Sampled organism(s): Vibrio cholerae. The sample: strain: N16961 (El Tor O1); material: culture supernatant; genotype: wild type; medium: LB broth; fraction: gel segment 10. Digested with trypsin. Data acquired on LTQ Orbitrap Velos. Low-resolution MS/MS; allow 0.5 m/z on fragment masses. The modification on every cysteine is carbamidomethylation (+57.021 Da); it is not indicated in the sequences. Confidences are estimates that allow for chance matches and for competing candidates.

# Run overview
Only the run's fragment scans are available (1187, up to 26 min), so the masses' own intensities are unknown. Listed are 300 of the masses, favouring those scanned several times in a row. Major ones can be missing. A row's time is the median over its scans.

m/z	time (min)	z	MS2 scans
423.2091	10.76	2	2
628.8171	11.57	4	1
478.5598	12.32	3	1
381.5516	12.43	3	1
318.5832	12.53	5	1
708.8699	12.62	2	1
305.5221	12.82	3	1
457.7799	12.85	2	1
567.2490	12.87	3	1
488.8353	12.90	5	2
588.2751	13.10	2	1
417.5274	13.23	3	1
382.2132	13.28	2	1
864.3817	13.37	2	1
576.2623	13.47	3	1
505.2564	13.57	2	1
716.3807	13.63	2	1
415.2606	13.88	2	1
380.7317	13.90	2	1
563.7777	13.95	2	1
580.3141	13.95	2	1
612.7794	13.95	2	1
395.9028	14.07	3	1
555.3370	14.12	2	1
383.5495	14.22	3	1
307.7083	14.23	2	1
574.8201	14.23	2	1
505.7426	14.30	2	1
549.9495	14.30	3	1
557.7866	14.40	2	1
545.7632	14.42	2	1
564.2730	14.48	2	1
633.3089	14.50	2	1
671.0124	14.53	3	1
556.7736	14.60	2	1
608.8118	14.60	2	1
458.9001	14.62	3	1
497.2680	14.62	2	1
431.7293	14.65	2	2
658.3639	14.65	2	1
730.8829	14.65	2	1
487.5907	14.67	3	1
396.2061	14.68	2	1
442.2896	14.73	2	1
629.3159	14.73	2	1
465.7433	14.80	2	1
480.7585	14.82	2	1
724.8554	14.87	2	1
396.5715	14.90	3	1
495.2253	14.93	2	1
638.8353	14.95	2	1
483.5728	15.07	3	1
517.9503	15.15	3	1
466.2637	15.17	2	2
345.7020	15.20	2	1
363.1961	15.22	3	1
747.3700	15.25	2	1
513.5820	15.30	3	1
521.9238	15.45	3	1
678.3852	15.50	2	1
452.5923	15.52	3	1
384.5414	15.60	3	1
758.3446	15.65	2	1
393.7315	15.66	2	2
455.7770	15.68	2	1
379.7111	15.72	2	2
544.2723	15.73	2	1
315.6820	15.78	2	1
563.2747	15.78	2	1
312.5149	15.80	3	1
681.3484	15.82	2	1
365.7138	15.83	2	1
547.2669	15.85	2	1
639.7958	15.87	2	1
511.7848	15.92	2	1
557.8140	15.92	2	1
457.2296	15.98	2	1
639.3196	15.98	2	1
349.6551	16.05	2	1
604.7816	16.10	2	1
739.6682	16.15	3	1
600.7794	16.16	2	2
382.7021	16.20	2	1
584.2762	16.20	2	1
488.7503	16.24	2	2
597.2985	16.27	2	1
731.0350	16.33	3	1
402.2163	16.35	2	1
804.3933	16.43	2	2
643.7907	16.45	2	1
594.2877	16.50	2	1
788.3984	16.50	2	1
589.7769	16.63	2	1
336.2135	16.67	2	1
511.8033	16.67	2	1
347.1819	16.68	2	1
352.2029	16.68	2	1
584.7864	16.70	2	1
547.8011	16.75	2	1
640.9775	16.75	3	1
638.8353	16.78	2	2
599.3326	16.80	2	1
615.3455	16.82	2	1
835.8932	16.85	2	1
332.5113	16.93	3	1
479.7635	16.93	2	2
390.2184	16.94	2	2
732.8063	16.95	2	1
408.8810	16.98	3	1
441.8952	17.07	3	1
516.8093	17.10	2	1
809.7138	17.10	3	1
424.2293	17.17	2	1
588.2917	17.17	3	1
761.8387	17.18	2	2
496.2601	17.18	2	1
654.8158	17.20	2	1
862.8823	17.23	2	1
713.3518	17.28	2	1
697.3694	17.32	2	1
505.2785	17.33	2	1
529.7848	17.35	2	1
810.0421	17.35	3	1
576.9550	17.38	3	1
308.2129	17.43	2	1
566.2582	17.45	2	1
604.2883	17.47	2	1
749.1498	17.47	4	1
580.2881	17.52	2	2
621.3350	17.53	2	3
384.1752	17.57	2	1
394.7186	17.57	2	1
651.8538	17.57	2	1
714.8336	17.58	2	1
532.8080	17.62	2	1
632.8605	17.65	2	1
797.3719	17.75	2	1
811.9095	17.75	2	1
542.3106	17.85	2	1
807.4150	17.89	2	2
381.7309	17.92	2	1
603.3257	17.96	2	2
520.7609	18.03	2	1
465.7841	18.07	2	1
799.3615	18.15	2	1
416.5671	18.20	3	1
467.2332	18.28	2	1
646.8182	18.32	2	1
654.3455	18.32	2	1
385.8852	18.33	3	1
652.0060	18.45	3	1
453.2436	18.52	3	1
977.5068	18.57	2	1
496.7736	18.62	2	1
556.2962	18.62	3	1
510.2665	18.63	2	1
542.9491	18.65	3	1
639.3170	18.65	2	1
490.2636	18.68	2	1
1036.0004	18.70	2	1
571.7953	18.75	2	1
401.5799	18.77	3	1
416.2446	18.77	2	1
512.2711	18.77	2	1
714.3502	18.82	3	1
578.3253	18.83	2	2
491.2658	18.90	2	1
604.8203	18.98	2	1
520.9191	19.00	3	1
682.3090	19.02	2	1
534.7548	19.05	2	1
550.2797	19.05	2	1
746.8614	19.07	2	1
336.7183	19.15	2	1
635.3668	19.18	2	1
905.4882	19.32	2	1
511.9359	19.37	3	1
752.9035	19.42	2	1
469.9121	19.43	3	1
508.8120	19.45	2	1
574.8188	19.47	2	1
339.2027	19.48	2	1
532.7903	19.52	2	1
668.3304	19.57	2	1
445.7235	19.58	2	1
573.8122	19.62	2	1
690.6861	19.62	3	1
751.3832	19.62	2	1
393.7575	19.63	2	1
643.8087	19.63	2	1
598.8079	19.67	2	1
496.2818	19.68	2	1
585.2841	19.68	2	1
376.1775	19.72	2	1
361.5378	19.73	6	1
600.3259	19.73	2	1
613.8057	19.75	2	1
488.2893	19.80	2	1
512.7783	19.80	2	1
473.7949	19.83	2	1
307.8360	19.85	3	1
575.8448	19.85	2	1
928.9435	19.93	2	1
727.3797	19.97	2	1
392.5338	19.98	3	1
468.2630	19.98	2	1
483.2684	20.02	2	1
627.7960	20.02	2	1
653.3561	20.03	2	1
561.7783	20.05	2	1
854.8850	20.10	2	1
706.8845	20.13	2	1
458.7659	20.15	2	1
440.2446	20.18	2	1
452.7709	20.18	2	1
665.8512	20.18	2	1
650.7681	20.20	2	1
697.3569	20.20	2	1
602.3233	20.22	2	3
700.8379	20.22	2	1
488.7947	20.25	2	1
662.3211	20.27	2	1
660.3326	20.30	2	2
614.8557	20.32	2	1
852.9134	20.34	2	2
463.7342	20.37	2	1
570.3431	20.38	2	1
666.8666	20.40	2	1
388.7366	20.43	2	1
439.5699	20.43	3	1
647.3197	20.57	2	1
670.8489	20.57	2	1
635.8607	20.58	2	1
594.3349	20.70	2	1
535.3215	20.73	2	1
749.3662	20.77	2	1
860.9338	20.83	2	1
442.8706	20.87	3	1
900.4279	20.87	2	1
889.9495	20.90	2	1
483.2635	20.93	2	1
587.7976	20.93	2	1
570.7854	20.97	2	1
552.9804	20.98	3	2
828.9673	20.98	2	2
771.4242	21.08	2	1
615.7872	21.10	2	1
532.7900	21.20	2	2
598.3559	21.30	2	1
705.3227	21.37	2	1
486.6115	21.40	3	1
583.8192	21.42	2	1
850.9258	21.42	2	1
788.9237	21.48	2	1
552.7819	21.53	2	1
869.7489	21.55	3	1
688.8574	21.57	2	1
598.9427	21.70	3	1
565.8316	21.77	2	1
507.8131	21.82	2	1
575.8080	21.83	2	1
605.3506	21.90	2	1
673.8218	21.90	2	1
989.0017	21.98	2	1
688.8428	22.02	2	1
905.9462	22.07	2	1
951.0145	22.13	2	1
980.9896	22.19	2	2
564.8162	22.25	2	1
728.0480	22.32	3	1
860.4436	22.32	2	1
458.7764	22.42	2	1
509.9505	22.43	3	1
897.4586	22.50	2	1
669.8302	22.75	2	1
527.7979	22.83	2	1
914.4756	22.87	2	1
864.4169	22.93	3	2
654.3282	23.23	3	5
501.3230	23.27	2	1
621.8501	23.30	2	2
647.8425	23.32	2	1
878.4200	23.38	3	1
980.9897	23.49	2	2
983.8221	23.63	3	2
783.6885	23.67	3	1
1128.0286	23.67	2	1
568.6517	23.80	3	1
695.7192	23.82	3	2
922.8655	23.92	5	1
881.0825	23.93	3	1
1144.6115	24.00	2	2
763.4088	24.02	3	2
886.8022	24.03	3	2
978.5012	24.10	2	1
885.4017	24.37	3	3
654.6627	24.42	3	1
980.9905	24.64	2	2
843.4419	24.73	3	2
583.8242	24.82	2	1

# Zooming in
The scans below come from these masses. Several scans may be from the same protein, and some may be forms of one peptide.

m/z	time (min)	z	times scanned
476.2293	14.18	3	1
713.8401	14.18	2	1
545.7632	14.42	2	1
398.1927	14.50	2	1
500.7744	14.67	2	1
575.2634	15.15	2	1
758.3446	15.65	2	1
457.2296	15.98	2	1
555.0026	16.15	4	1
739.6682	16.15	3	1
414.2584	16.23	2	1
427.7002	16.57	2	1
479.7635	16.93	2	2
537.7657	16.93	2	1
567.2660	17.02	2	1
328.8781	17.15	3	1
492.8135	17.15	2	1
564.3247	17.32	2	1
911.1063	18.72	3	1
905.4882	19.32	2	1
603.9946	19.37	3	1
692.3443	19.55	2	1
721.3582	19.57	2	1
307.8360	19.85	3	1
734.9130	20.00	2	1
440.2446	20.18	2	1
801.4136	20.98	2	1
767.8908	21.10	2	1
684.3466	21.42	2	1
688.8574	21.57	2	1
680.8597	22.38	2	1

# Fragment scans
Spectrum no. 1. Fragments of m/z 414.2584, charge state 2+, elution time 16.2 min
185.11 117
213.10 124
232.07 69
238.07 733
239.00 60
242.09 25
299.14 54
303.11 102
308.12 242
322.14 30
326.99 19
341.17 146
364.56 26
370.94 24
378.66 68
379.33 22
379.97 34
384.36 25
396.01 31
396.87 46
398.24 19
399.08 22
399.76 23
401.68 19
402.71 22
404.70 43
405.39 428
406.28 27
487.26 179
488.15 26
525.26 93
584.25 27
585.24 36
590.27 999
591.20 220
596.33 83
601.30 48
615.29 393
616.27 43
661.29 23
Proposed peptide: VIQAIAGR (confident)
Source protein: Protein ytfJ (ytfJ, A0A0H7GNK3)
Fragment annotation: a2 at 185.11; b2 at 213.10; y2 at 232.07; y3 at 303.11; y6^2 at 308.12; b3 at 341.17; y4-18 at 398.24; y4-17 at 399.08; p-18^2 at 405.39; y5 at 487.26; y5 iso1 at 488.15; b5 at 525.26; b6 at 596.33; y6 at 615.29; y6 iso1 at 616.27

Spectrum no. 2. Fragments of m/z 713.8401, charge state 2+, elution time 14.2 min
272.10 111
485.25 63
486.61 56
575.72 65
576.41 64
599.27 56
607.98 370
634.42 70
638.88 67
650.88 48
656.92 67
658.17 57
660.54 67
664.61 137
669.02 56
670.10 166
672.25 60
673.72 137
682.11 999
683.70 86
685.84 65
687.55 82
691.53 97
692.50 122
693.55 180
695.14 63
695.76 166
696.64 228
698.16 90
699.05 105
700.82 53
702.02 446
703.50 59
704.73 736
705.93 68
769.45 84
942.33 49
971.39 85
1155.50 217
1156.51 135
Proposed peptide: VINESDM(+15.99)HNVPR (confident)
Source protein: DNA-binding transcriptional regulator BolA (bolA, Q9KPS0)
Fragment annotation: y2 at 272.10; y4 at 485.25; y10^2 at 607.98; b6 at 658.17; y11^2 at 664.61; p-18^2 at 704.73; y6 at 769.45; b8 at 942.33; y8 at 971.39; b10 at 1155.50; b10 iso1 at 1156.51

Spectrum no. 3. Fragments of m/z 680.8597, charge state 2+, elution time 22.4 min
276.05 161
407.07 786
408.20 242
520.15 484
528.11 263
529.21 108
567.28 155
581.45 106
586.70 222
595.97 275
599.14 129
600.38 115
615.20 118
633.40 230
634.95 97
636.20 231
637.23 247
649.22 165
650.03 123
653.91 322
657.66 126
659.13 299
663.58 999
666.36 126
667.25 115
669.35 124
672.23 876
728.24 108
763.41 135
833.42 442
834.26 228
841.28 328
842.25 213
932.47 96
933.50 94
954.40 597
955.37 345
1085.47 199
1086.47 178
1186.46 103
Proposed peptide: VAEEVAELIMTR (confident)
Source protein: 7,8-dihydroneopterin aldolase (D6U24_12315, A0A0H8U5A8)
Fragment annotation: y2 at 276.05; y3 at 407.07; y3 iso1 at 408.20; y4 at 520.15; b5 at 528.11; b5 iso1 at 529.21; y10-18^2 at 586.70; y10^2 at 595.97; b6 at 599.14; y5-18 at 615.20; y5 at 633.40; p-18^2 at 672.23; b7 at 728.24; y7 at 833.42; y7 iso1 at 834.26; b8 at 841.28; b8 iso1 at 842.25; y8 at 932.47; b9 at 954.40; b9 iso1 at 955.37; b10 at 1085.47; b11 at 1186.46

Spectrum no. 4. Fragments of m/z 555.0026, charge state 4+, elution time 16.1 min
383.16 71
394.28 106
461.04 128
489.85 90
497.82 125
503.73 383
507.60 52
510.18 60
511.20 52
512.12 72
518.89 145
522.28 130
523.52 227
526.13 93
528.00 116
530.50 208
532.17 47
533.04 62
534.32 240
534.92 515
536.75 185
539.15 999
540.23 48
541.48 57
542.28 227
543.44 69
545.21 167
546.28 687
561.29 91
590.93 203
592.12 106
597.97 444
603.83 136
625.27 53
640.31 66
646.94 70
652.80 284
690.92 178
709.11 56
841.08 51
Proposed peptide: M(+15.99)NM(+15.99)QGDGATVHFTVANQHAR (confident)
Source protein: Flagellar hook-length control protein FliK (D6U24_00260, A0A2V4P7U3)
Fragment annotation: y3 at 383.16; y14^3 at 503.73; b10-18^2 at 510.18; y9^2 at 522.28; y15^3 at 542.28; y16^3 at 561.29; y10^2 at 590.93; y17^3 at 603.83; y5 at 625.27; y11^2 at 640.31; y12^2 or y19^3 at 690.92; b6 at 709.11; y16^2 at 841.08

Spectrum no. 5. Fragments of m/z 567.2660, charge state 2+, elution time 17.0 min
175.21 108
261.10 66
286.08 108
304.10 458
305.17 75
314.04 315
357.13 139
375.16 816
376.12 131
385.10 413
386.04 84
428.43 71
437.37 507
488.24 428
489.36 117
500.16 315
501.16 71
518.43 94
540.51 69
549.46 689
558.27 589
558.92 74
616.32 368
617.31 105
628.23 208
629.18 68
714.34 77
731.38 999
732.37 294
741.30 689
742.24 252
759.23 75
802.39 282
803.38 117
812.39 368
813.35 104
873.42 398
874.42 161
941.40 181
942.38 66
Proposed peptide: EMAADQLAER (confident)
Source protein: Flagellar hook-length control protein FliK (D6U24_00260, A0A2V4P7U3)
Fragment annotation: y1 at 175.21; b2 at 261.10; y2-18 at 286.08; y2 or a3 at 304.10; b3-18 at 314.04; y3-18 or y6-18^2 at 357.13; y3 at 375.16; y3 iso1 at 376.12; b4-18 at 385.10; b4-18 iso1 at 386.04; y8-18^2 at 428.43; y8^2 at 437.37; y4 at 488.24; y4 iso1 at 489.36; b5-18 at 500.16; p-18^2 at 558.27; y5 at 616.32; y5 iso1 at 617.31; b6-18 at 628.23; y6-17 at 714.34; y6 at 731.38; y6 iso1 at 732.37; b7-18 at 741.30; b7-18 iso1 at 742.24; b7 at 759.23; y7 at 802.39; y7 iso1 at 803.38; b8-18 at 812.39; y8 at 873.42; y8 iso1 at 874.42; b9-18 at 941.40

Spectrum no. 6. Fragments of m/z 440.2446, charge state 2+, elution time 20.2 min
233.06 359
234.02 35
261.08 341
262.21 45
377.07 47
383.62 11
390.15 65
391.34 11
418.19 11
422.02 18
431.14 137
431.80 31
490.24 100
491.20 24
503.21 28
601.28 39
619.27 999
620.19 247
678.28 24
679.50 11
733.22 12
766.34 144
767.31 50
Proposed peptide: LFELTEK (confident)
Source protein: Fe(3+) ABC transporter substrate-binding protein (FXF03_08660, A0ABD7SNT9)
Fragment annotation: a2 at 233.06; b2 at 261.08; y3 at 377.07; b3 at 390.15; b3 iso1 at 391.34; p-18^2 at 431.14; y4 at 490.24; y4 iso1 at 491.20; b4 at 503.21; y5-18 at 601.28; y5 at 619.27; y5 iso1 at 620.19; b6 at 733.22; y6 at 766.34; y6 iso1 at 767.31

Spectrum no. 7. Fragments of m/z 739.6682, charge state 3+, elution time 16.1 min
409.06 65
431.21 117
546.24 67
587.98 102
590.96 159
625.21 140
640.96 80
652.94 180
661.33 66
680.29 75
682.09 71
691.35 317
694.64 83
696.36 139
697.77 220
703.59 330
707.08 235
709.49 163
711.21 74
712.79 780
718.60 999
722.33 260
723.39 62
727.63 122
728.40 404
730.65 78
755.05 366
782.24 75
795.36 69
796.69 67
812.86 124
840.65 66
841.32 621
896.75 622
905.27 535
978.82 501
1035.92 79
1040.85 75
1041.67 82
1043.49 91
The same neutral mass as scan 4, in a different charge state and at about the same time. Shared peaks include scan 4's y5, y10^2 and y16^2.
Proposed peptide: M(+15.99)NM(+15.99)QGDGATVHFTVANQHAR (confident)
Source protein: Flagellar hook-length control protein FliK (D6U24_00260, A0A2V4P7U3)
Fragment annotation: b3 at 409.06; b11^2 at 587.98; y10^2 at 590.96; y5 at 625.21; b12^2 at 661.33; y6 at 696.36; y14^2 at 755.05; y7 at 795.36; y15^2 at 812.86; y16^2 at 841.32; y8 at 896.75; y17^2 at 905.27; y18^2 at 978.82; y9 at 1043.49

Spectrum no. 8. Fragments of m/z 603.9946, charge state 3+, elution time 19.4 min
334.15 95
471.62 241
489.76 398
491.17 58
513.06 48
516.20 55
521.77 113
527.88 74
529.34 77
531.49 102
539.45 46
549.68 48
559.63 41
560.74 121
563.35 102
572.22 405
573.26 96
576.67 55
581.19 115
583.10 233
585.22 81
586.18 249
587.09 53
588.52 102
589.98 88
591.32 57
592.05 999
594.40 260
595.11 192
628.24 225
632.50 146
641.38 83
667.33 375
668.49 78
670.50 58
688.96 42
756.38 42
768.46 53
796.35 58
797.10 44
Proposed peptide: AESQLVQTNATPVPLNK (probable)
Source protein: Flagellar hook-length control protein FliK (D6U24_00260, A0A2V4P7U3)
Fragment annotation: b10^2 at 521.77; y10^2 at 527.88; b5 at 529.34; b11-18^2 at 563.35; b11^2 at 572.22; y11^2 at 592.05; b6 at 628.24; y12-18^2 at 632.50; y12^2 at 641.38; y6 at 667.33; y6 iso1 at 668.49; b13^2 at 670.50; b7 at 756.38; y7 at 768.46

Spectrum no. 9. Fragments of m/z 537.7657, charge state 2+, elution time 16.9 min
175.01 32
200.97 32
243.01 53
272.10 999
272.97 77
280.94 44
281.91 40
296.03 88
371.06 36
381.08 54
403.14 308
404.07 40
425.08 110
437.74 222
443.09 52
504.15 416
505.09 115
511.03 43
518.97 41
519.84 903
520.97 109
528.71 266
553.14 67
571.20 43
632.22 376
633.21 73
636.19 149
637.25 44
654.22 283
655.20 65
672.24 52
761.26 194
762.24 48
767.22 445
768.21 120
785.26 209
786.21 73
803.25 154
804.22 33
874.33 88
Proposed peptide: EALEQTMPR (confident)
Source protein: Flagellar hook-length control protein FliK (D6U24_00260, A0A2V4P7U3)
Fragment annotation: y1 at 175.01; b2 at 200.97; y2 at 272.10; b3-18 at 296.03; y6^2 at 381.08; y3 at 403.14; y3 iso1 at 404.07; b4-18 at 425.08; y7^2 at 437.74; b4 at 443.09; y4 at 504.15; y4 iso1 at 505.09; p-18^2 at 528.71; b5-18 at 553.14; b5 at 571.20; y5 at 632.22; y5 iso1 at 633.21; b6-18 at 654.22; b6 at 672.24; y6 at 761.26; y6 iso1 at 762.24; b7-18 at 785.26; b7 at 803.25; b7 iso1 at 804.22; y7 at 874.33

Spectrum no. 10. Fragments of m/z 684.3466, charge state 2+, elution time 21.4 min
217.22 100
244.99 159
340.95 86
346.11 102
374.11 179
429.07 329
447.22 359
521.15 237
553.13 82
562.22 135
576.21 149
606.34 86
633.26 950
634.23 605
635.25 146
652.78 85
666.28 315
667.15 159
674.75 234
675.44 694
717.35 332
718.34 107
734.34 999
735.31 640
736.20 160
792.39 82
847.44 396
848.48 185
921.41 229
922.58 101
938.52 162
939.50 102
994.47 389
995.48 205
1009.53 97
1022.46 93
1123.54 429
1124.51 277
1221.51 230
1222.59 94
Proposed peptide: LMEFLTGETAQK (confident)
Source protein: Fe(3+) ABC transporter substrate-binding protein (FXF03_08660, A0ABD7SNT9)
Fragment annotation: a2 at 217.22; b2 at 244.99; y3 or a3 at 346.11; b3 at 374.11; y4 at 447.22; b4 at 521.15; y10^2 at 562.22; y5 at 576.21; a5 at 606.34; y6 at 633.26; p-18^2 at 675.44; b6-18 at 717.35; b6-18 iso1 at 718.34; y7 at 734.34; b7 at 792.39; y8 at 847.44; y8 iso1 at 848.48; b8 at 921.41; b8 iso1 at 922.58; y9 at 994.47; y9 iso1 at 995.48; b9 at 1022.46; y10 at 1123.54; y10 iso1 at 1124.51; b11 at 1221.51; b11 iso1 at 1222.59

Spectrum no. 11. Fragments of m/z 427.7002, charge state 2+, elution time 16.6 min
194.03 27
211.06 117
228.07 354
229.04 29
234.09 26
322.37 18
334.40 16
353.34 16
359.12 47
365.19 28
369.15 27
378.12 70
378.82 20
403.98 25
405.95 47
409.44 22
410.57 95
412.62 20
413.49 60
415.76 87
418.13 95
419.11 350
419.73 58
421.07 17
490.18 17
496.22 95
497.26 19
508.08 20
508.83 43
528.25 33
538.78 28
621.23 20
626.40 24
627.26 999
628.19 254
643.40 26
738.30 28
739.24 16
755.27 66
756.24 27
Proposed peptide: VQMMMSK (confident)
Source protein: Flagellar hook-length control protein FliK (D6U24_00260, A0A2V4P7U3)
Fragment annotation: b2-17 at 211.06; b2 at 228.07; y2 at 234.09; b3 at 359.12; y3 at 365.19; y6^2 at 378.12; b4 at 490.18; y4 at 496.22; y4 iso1 at 497.26; b5 at 621.23; y5 at 627.26; y5 iso1 at 628.19; y6-17 at 738.30; y6-17 iso1 at 739.24; y6 at 755.27; y6 iso1 at 756.24

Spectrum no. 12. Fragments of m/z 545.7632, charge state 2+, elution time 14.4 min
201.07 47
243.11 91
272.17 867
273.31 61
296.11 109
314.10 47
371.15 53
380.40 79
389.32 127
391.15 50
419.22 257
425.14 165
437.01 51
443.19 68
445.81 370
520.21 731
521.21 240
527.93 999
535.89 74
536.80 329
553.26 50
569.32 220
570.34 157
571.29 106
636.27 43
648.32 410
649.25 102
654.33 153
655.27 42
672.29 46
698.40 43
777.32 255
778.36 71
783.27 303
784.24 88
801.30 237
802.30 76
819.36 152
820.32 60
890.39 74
Relative to scan 9, the neutral mass is about 15.99 Da heavier. Recurring here: that scan's b2, b4, b5, b6 and y2. Moved by the same mass: scan 9's b7 to 819.36, y3 to 419.22, y4 to 520.21, y5 to 648.32, y6 to 777.32.
Proposed peptide: EALEQTM(+15.99)PR (confident)
Source protein: Flagellar hook-length control protein FliK (D6U24_00260, A0A2V4P7U3)
Fragment annotation: b2 at 201.07; y2 at 272.17; b3-18 at 296.11; b3 at 314.10; y6^2 at 389.32; y3 at 419.22; b4-18 at 425.14; b4 at 443.19; y7^2 at 445.81; y4 at 520.21; y4 iso1 at 521.21; p-18^2 at 536.80; b5-18 at 553.26; b5 at 571.29; y5 at 648.32; y5 iso1 at 649.25; b6-18 at 654.33; b6 at 672.29; y6 at 777.32; y6 iso1 at 778.36; b7-18 at 801.30; b7 at 819.36; b7 iso1 at 820.32; y7 at 890.39

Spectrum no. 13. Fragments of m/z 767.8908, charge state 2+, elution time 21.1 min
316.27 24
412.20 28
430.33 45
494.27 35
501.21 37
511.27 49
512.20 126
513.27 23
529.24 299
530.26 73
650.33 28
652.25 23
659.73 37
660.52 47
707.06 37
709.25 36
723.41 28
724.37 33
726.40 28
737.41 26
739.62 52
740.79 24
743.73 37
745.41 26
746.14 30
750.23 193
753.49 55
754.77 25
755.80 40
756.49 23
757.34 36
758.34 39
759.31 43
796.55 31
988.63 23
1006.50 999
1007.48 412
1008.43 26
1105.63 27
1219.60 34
Proposed peptide: SEVNVPLSFSDAAAK (confident)
Source protein: Iron-sulfur cluster insertion protein ErpA (erpA, Q9KU96)
Fragment annotation: b3 at 316.27; b4-18 at 412.20; b4 at 430.33; a5 at 501.21; b5-18 at 511.27; b5-17 at 512.20; b5-17 iso1 at 513.27; b5 at 529.24; b5 iso1 at 530.26; y7 at 709.25; y14^2 at 724.37; y8 at 796.55; y10-18 at 988.63; y10 at 1006.50; y10 iso1 at 1007.48; y11 at 1105.63; y12 at 1219.60

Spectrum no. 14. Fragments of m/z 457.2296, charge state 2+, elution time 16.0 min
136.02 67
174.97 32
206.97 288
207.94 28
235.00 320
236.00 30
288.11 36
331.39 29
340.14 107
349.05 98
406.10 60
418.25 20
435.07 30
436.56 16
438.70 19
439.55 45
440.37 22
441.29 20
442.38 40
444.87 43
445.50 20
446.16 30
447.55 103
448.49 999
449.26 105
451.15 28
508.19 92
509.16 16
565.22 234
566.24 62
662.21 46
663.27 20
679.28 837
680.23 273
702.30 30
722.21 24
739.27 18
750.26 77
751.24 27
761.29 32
Proposed peptide: YANGGYIR (confident)
Source protein: Hemolysin (F0M16_02370, A0A5B1C566)
Fragment annotation: y1 at 174.97; a2 at 206.97; b2 at 235.00; y2 at 288.11; y6^2 at 340.14; b3 at 349.05; b4 at 406.10; a5 at 435.07; b5-17 at 446.16; p-18^2 at 448.49; y3 at 451.15; y4 at 508.19; y4 iso1 at 509.16; y5 at 565.22; y5 iso1 at 566.24; y6-17 at 662.21; y6-17 iso1 at 663.27; y6 at 679.28; y6 iso1 at 680.23; b7-17 at 722.21; b7 at 739.27; y7 at 750.26; y7 iso1 at 751.24

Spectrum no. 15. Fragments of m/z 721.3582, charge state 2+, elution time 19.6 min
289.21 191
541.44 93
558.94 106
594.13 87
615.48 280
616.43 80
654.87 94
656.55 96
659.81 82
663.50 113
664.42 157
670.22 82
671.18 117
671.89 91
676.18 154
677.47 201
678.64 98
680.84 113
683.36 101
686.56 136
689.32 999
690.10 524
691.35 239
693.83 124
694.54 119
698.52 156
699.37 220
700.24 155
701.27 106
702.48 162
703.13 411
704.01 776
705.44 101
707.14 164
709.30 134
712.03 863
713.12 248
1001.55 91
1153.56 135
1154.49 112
Proposed peptide: LVLDLEM(+15.99)AHDNR (confident)
Source protein: 7,8-dihydroneopterin aldolase (D6U24_12315, A0A0H8U5A8)
Fragment annotation: y2 at 289.21; y4 at 541.44; y9^2 at 558.94; y10^2 at 615.48; b6 at 683.36; p-18^2 at 712.03; y8 at 1001.55; b10 at 1153.56; b10 iso1 at 1154.49

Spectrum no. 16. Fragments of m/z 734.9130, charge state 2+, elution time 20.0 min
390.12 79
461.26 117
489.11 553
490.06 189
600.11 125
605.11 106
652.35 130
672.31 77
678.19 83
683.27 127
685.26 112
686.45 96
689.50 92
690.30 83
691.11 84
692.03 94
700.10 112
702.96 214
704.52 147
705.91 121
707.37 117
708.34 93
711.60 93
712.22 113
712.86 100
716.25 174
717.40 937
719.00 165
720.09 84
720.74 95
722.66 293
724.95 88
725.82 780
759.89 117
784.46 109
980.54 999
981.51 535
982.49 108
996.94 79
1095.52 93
Proposed peptide: M(+15.99)QNVPVTPIVINK (confident)
Source protein: Peptidyl-prolyl cis-trans isomerase (FXF03_11155, A0ABD7SM76)
Fragment annotation: b3 at 390.12; b4 at 489.11; b4 iso1 at 490.06; y6 at 683.27; b6 at 685.26; p-18^2 at 725.82; y7 at 784.46; y9 at 980.54; y9 iso1 at 981.51; b10 at 1095.52

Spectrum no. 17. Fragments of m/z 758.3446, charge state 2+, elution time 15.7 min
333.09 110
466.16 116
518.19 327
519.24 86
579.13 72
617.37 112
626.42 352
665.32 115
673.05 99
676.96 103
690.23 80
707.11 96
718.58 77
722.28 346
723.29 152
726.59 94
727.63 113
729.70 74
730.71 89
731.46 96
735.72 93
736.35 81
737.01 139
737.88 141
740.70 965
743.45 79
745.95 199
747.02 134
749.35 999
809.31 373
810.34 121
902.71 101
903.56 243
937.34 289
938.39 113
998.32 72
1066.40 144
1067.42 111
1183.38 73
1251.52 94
Proposed peptide: YTGQEQSGFGQSAR (confident)
Source protein: Flagellar hook-length control protein FliK (D6U24_00260, A0A2V4P7U3)
Fragment annotation: y3 at 333.09; y5 at 518.19; y5 iso1 at 519.24; b5 at 579.13; y12-18^2 at 617.37; y12^2 at 626.42; y6 at 665.32; y13^2 at 676.96; b6-17 at 690.23; b6 at 707.11; y7 at 722.28; y7 iso1 at 723.29; p-18^2 at 749.35; y8 at 809.31; y8 iso1 at 810.34; y9 at 937.34; y9 iso1 at 938.39; b9 at 998.32; y10 at 1066.40; y10 iso1 at 1067.42; b11 at 1183.38; y12 at 1251.52

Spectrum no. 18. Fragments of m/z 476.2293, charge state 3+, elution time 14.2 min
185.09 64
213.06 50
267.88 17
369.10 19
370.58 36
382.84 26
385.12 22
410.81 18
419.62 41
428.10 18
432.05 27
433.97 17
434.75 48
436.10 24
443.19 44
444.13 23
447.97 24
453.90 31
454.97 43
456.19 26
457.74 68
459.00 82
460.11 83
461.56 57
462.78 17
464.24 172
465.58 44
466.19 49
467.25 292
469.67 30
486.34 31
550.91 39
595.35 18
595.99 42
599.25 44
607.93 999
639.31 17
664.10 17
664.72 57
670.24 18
Proposed peptide: VINESDM(+15.99)HNVPR (confident)
Source protein: DNA-binding transcriptional regulator BolA (bolA, Q9KPS0)
Fragment annotation: a2 at 185.09; b2 at 213.06; y4-18 at 467.25; y8^2 at 486.34; y9^2 at 550.91; y10^2 at 607.93

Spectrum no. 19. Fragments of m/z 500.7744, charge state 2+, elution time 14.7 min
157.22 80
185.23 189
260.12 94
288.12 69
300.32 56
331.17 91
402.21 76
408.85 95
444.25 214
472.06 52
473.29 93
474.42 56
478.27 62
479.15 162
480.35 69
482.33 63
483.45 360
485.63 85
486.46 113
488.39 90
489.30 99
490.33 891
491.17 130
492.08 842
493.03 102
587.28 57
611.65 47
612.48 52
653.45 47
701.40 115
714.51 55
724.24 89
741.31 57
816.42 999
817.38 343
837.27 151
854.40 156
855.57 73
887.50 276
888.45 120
Proposed peptide: IADNNAAAIK (confident)
Source protein: Fe(3+) ABC transporter substrate-binding protein (FXF03_08660, A0ABD7SNT9)
Fragment annotation: a2 at 157.22; b2 at 185.23; y2 at 260.12; y3 at 331.17; y4 at 402.21; y8^2 at 408.85; y9^2 at 444.25; y5 at 473.29; p-18^2 at 492.08; y6 at 587.28; y7 at 701.40; b8-17 at 724.24; b8 at 741.31; y8 at 816.42; y8 iso1 at 817.38; b9 at 854.40; b9 iso1 at 855.57; y9 at 887.50; y9 iso1 at 888.45

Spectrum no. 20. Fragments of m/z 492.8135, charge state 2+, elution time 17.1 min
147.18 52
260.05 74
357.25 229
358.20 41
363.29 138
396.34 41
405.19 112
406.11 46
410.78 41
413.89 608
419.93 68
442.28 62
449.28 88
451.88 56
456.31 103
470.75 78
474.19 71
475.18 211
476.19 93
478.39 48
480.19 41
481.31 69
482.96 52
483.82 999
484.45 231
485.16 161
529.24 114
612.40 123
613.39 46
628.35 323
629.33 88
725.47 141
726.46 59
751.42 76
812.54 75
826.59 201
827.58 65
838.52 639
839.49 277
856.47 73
Proposed peptide: SATIRVPLK (confident)
Source protein: Hemolysin (F0M16_02370, A0A5B1C566)
Fragment annotation: y1 at 147.18; b3 at 260.05; y3 at 357.25; y3 iso1 at 358.20; y6^2 or b7^2 at 363.29; y7^2 at 413.89; y8^2 at 449.28; y4 at 456.31; p-18^2 at 483.82; b5 at 529.24; y5 at 612.40; y5 iso1 at 613.39; b6 at 628.35; b6 iso1 at 629.33; y6 at 725.47; y6 iso1 at 726.46; y7 at 826.59; y7 iso1 at 827.58; b8 at 838.52; b8 iso1 at 839.49

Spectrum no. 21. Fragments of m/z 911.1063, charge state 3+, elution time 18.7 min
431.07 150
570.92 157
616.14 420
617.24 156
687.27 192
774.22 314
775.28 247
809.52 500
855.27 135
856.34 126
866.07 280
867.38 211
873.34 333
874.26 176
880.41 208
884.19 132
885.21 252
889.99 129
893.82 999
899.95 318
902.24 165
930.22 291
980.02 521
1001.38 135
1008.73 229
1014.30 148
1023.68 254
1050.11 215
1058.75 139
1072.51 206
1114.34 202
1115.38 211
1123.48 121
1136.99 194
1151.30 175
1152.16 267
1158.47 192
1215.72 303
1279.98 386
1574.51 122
Proposed peptide: EM(+15.99)LAQQGVQLGDTSVQQQSAGQQQR (probable)
Source protein: Flagellar hook-length control protein FliK (D6U24_00260, A0A2V4P7U3)
Fragment annotation: y3 at 431.07; y5 at 616.14; y5 iso1 at 617.24; y6 at 687.27; b7 or y7 at 774.22; y15^2 at 809.52; b8-18 at 855.27; y16^2 at 866.07; b8 at 873.34; b8 iso1 at 874.26; y8-17 at 885.21; y8 at 902.24; y17^2 at 930.22; b9 at 1001.38; b20^2 at 1058.75; y20^2 at 1072.51; b10 at 1114.34; b22^2 at 1151.30; y10 at 1158.47

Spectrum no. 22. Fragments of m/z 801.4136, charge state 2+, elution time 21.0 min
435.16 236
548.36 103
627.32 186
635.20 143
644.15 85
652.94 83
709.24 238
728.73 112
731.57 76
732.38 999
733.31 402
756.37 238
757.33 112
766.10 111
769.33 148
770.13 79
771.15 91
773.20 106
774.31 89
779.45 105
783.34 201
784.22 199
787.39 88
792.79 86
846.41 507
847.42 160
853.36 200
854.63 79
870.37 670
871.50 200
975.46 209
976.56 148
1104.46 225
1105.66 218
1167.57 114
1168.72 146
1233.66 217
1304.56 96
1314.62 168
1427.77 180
Proposed peptide: ALIAEEENPSLM(+15.99)LR (confident)
Source protein: Iron-sulfur cluster insertion protein ErpA (erpA, Q9KU96)
Fragment annotation: y3 at 435.16; y4 at 548.36; b6 at 627.32; y5 at 635.20; y11^2 at 652.94; y12^2 at 709.24; y6 at 732.38; y6 iso1 at 733.31; b7 at 756.37; b7 iso1 at 757.33; y13^2 at 766.10; y7 at 846.41; y7 iso1 at 847.42; b8-17 at 853.36; b8 at 870.37; b8 iso1 at 871.50; y8 at 975.46; y8 iso1 at 976.56; y9 at 1104.46; b11 at 1167.57; y10 at 1233.66; y11 at 1304.56; b12 at 1314.62; b13 at 1427.77

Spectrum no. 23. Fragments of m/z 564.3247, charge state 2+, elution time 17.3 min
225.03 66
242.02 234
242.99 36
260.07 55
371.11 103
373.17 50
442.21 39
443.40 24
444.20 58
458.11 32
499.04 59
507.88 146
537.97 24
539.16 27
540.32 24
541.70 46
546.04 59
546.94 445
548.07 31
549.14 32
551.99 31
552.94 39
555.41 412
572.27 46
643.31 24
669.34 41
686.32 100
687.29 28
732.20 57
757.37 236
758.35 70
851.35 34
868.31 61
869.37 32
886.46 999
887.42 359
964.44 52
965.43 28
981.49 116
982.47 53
Proposed peptide: LQEANQALIK (confident)
Source protein: Flagellar hook-length control protein FliK (D6U24_00260, A0A2V4P7U3)
Fragment annotation: b2-17 at 225.03; b2 at 242.02; y2 at 260.07; b3 at 371.11; y3 at 373.17; b4 at 442.21; y4 at 444.20; y9^2 at 507.88; b5-17 at 539.16; p-18^2 at 555.41; y5 at 572.27; y6-17 at 669.34; y6 at 686.32; y6 iso1 at 687.29; y7 at 757.37; y7 iso1 at 758.35; b8-17 at 851.35; b8 at 868.31; y8 at 886.46; y8 iso1 at 887.42; b9-17 at 964.44; b9-17 iso1 at 965.43; b9 at 981.49; b9 iso1 at 982.47

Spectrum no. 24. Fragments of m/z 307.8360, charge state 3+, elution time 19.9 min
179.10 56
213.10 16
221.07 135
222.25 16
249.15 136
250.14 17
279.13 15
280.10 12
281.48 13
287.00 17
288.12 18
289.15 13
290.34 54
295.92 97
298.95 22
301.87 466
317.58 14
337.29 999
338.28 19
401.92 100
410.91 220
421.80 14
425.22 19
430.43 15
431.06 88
Proposed peptide: TFTFHIR (confident)
Source protein: Oligopeptide ABC transporter periplasmic oligopeptide-binding protein (oppA, A0A0H5VTY2)
Fragment annotation: a2 at 221.07; b2 or b4^2 at 249.15; p-18^3 at 301.87; y5^2 at 337.29; y6-18^2 at 401.92; y6^2 at 410.91

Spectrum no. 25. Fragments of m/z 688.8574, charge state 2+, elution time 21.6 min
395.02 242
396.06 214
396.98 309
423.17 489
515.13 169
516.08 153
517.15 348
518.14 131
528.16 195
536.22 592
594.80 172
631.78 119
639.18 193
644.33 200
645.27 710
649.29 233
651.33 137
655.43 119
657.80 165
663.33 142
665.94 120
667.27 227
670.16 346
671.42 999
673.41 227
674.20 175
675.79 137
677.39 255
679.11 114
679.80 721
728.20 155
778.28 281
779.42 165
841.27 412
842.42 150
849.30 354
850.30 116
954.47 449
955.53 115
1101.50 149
Compared with scan 3, the neutral mass is about 16.00 Da heavier. The peaks in common include that scan's b5, b7, b8 and b9. Moved by the same mass: that scan's b10 to 1101.50, y3 to 423.17, y4 to 536.22, y5 to 649.29, y7 to 849.30.
Proposed peptide: VAEEVAELIM(+15.99)TR (confident)
Source protein: 7,8-dihydroneopterin aldolase (D6U24_12315, A0A0H8U5A8)
Fragment annotation: y3 at 423.17; b5 at 528.16; y4 at 536.22; y11^2 at 639.18; y5 at 649.29; p-18^2 at 679.80; b7 at 728.20; y6 at 778.28; y6 iso1 at 779.42; b8 at 841.27; b8 iso1 at 842.42; y7 at 849.30; y7 iso1 at 850.30; b9 at 954.47; b9 iso1 at 955.53; b10 at 1101.50

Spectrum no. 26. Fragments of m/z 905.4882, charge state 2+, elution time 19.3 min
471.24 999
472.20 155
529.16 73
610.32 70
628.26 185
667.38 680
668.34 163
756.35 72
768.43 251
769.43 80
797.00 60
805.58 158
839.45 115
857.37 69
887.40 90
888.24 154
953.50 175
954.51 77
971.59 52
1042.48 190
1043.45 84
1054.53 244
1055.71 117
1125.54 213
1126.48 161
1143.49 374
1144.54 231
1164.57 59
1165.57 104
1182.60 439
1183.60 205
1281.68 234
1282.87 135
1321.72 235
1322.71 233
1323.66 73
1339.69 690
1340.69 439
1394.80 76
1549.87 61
Same neutral mass as scan 8, in a different charge state and at about the same time. The peaks in common include scan 8's b5, b6, b7, y6 and y7.
Proposed peptide: AESQLVQTNATPVPLNK (confident)
Source protein: Flagellar hook-length control protein FliK (D6U24_00260, A0A2V4P7U3)
Fragment annotation: y4 at 471.24; y4 iso1 at 472.20; b5 at 529.16; b6-18 at 610.32; b6 at 628.26; y6 at 667.38; y6 iso1 at 668.34; b7 at 756.35; y7 at 768.43; y7 iso1 at 769.43; y15^2 at 805.58; y8 at 839.45; b8 at 857.37; y9 at 953.50; b9 at 971.59; b10 at 1042.48; b10 iso1 at 1043.45; y10 at 1054.53; y10 iso1 at 1055.71; b11-18 at 1125.54; b11 at 1143.49; b11 iso1 at 1144.54; y11-18 at 1164.57; y11-17 at 1165.57; y11 at 1182.60; y11 iso1 at 1183.60; y12 at 1281.68; y12 iso1 at 1282.87; b13-18 at 1321.72; b13-18 iso1 at 1322.71; b13 at 1339.69; b13 iso1 at 1340.69; y13 at 1394.80; b15 at 1549.87

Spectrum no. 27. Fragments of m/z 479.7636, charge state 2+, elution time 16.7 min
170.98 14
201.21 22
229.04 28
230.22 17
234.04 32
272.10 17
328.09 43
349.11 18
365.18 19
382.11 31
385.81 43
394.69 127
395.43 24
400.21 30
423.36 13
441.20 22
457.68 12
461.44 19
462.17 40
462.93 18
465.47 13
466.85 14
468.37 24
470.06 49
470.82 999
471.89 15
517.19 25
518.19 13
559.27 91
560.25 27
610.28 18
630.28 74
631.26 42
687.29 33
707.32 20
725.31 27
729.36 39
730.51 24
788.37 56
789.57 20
Proposed peptide: GLTQPLDSK (confident)
Source protein: Fe(3+) ABC transporter substrate-binding protein (FXF03_08660, A0ABD7SNT9)
Fragment annotation: y2 at 234.04; y3 at 349.11; b4-18 at 382.11; y7^2 at 394.69; b4 at 400.21; y4 at 462.17; p-18^2 at 470.82; y5 at 559.27; y5 iso1 at 560.25; b6 at 610.28; y6 at 687.29; b7 at 725.31; y7 at 788.37; y7 iso1 at 789.57

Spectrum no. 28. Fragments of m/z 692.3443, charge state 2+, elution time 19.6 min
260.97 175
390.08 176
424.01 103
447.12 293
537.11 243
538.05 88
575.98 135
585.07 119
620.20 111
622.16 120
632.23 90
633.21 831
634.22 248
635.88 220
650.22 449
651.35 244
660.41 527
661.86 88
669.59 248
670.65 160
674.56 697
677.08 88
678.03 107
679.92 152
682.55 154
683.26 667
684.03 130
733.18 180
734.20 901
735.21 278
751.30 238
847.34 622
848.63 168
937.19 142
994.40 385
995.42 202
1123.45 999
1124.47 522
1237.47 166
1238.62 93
Compared with scan 10, the neutral mass is about 16.00 Da heavier. Shared peaks include scan 10's y4, y6, y7, y8, y9 and y10. Shifted by that mass: that scan's b2 to 260.97, b3 to 390.08, b4 to 537.11, b8 to 937.19, b11 to 1237.47.
Proposed peptide: LM(+15.99)EFLTGETAQK (confident)
Source protein: Fe(3+) ABC transporter substrate-binding protein (FXF03_08660, A0ABD7SNT9)
Fragment annotation: b2 at 260.97; b3 at 390.08; y4 at 447.12; b4 at 537.11; b4 iso1 at 538.05; a5 at 622.16; b5-18 at 632.23; y6 at 633.21; y6 iso1 at 634.22; y11^2 at 635.88; b5 at 650.22; b5 iso1 at 651.35; p-18^2 at 683.26; b6-18 at 733.18; y7 at 734.20; y7 iso1 at 735.21; b6 at 751.30; y8 at 847.34; b8 at 937.19; y9 at 994.40; y9 iso1 at 995.42; y10 at 1123.45; y10 iso1 at 1124.47; b11 at 1237.47; b11 iso1 at 1238.62

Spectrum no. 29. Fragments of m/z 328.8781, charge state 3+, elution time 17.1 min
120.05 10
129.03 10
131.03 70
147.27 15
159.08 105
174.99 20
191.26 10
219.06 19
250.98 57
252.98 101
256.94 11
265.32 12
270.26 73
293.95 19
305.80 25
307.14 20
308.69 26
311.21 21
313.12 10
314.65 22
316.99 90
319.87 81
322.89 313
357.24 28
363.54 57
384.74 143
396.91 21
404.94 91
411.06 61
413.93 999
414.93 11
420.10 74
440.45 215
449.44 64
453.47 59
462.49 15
The same neutral mass as scan 20, at another charge and at about the same time. Recurring here: that scan's y3, y7^2 and y8^2.
Proposed peptide: SATIRVPLK (confident)
Source protein: Hemolysin (F0M16_02370, A0A5B1C566)
Fragment annotation: b2 at 159.08; b6^2 at 314.65; p-18^3 at 322.89; y3 at 357.24; y7-18^2 at 404.94; y7^2 at 413.93; y8-18^2 at 440.45; y8^2 at 449.44

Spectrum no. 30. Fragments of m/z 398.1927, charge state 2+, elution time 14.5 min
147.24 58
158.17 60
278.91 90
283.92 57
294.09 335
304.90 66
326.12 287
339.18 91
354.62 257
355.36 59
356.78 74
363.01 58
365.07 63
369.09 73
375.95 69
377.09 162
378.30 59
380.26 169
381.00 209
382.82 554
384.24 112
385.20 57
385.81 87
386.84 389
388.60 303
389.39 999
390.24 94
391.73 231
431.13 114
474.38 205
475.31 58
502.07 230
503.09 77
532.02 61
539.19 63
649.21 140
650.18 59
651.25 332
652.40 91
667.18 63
Proposed peptide: SGGYHFK (confident)
Source protein: Iron-sulfur cluster assembly protein CyaY (cyaY, Q9KVL8)
Fragment annotation: y2 at 294.09; y5^2 at 326.12; y6^2 at 354.62; b4 at 365.07; p-18^2 at 389.39; y3 at 431.13; b5 at 502.07; b5 iso1 at 503.09; b6 at 649.21; b6 iso1 at 650.18; y5 at 651.25; y5 iso1 at 652.40

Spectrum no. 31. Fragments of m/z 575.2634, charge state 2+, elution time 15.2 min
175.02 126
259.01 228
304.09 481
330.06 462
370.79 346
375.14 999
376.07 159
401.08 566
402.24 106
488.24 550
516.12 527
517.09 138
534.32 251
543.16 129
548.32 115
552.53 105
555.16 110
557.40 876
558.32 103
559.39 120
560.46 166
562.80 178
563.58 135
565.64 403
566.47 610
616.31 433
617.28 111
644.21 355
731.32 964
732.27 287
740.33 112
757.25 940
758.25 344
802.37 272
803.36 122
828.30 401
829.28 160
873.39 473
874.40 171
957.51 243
Against scan 5, the neutral mass is about 15.99 Da heavier. Shared peaks include scan 5's y1, y3, y4, y5, y6, y7 and y8.
Proposed peptide: EM(+15.99)AADQLAER (confident)
Source protein: Flagellar hook-length control protein FliK (D6U24_00260, A0A2V4P7U3)
Fragment annotation: y1 at 175.02; b2-18 at 259.01; y2 at 304.09; b3-18 at 330.06; y3 at 375.14; y3 iso1 at 376.07; b4-18 at 401.08; b4-18 iso1 at 402.24; y4 at 488.24; b5-18 at 516.12; b5-18 iso1 at 517.09; p-18^2 at 566.47; y5 at 616.31; y5 iso1 at 617.28; b6-18 at 644.21; y6 at 731.32; y6 iso1 at 732.27; b7-18 at 757.25; b7-18 iso1 at 758.25; y7 at 802.37; y7 iso1 at 803.36; b8-18 at 828.30; y8 at 873.39; y8 iso1 at 874.40

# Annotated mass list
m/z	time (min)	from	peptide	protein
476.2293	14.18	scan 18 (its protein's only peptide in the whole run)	VINESDM(+15.99)HNVPR	bolA (rests on one peptide)
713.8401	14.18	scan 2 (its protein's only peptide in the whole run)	VINESDM(+15.99)HNVPR	bolA (rests on one peptide)
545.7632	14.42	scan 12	EALEQTM(+15.99)PR	Flagellar hook-length control protein FliK (A0A2V4P7U3)
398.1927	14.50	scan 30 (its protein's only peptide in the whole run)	SGGYHFK	cyaY (rests on one peptide)
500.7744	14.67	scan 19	IADNNAAAIK	Fe(3+) ABC transporter substrate-binding protein (A0ABD7SNT9)
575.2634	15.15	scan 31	EM(+15.99)AADQLAER	Flagellar hook-length control protein FliK (A0A2V4P7U3)
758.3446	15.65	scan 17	YTGQEQSGFGQSAR	Flagellar hook-length control protein FliK (A0A2V4P7U3)
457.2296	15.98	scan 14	YANGGYIR	Hemolysin (A0A5B1C566)
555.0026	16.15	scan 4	M(+15.99)NM(+15.99)QGDGATVHFTVANQHAR	Flagellar hook-length control protein FliK (A0A2V4P7U3)
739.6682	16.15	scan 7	M(+15.99)NM(+15.99)QGDGATVHFTVANQHAR	Flagellar hook-length control protein FliK (A0A2V4P7U3)
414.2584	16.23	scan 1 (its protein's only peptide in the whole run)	VIQAIAGR	ytfJ (rests on one peptide)
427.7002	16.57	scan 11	VQMMMSK	Flagellar hook-length control protein FliK (A0A2V4P7U3)
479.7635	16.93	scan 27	GLTQPLDSK	Fe(3+) ABC transporter substrate-binding protein (A0ABD7SNT9)
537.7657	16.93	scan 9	EALEQTMPR	Flagellar hook-length control protein FliK (A0A2V4P7U3)
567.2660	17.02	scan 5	EMAADQLAER	Flagellar hook-length control protein FliK (A0A2V4P7U3)
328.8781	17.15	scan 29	SATIRVPLK	Hemolysin (A0A5B1C566)
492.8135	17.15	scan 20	SATIRVPLK	Hemolysin (A0A5B1C566)
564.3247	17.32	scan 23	LQEANQALIK	Flagellar hook-length control protein FliK (A0A2V4P7U3)
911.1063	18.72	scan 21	EM(+15.99)LAQQGVQLGDTSVQQQSAGQQQR	Flagellar hook-length control protein FliK (A0A2V4P7U3)
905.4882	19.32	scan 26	AESQLVQTNATPVPLNK	Flagellar hook-length control protein FliK (A0A2V4P7U3)
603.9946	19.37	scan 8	AESQLVQTNATPVPLNK	Flagellar hook-length control protein FliK (A0A2V4P7U3)
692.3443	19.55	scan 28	LM(+15.99)EFLTGETAQK	Fe(3+) ABC transporter substrate-binding protein (A0ABD7SNT9)
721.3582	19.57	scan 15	LVLDLEM(+15.99)AHDNR	7,8-dihydroneopterin aldolase (A0A0H8U5A8)
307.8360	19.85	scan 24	TFTFHIR	oppA
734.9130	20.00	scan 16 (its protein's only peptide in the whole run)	M(+15.99)QNVPVTPIVINK	Peptidyl-prolyl cis-trans isomerase (A0ABD7SM76) (rests on one peptide)
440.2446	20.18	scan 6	LFELTEK	Fe(3+) ABC transporter substrate-binding protein (A0ABD7SNT9)
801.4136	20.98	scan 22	ALIAEEENPSLM(+15.99)LR	erpA
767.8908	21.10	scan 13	SEVNVPLSFSDAAAK	erpA
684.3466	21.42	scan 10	LMEFLTGETAQK	Fe(3+) ABC transporter substrate-binding protein (A0ABD7SNT9)
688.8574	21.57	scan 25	VAEEVAELIM(+15.99)TR	7,8-dihydroneopterin aldolase (A0A0H8U5A8)
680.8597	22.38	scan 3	VAEEVAELIMTR	7,8-dihydroneopterin aldolase (A0A0H8U5A8)

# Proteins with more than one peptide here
- Scans 3, 15 and 25: 2 peptides of 7,8-dihydroneopterin aldolase (D6U24_12315, A0A0H8U5A8). These scans cover residues 40-51 and 87-98 of its 129 residues.
- Scans 4, 5, 7, 8, 9, 11, 12, 17, 21, 23, 26 and 31: 8 peptides of Flagellar hook-length control protein FliK (D6U24_00260, A0A2V4P7U3). These scans cover residues 189-198, 520-553, 574-602 and 605-643 of its 674 residues.
- Scans 6, 10, 19, 27 and 28: 4 peptides of Fe(3+) ABC transporter substrate-binding protein (FXF03_08660, A0ABD7SNT9). These scans cover residues 84-99, 271-282 and 319-328 of its 337 residues.
- Scans 13 and 22: 2 peptides of Iron-sulfur cluster insertion protein ErpA (erpA, Q9KU96). These scans cover residues 2-16 and 20-33 of its 113 residues.
- Scans 14, 20 and 29: 2 peptides of Hemolysin (F0M16_02370, A0A5B1C566). These scans cover residues 88-95 and 683-691 of its 691 residues.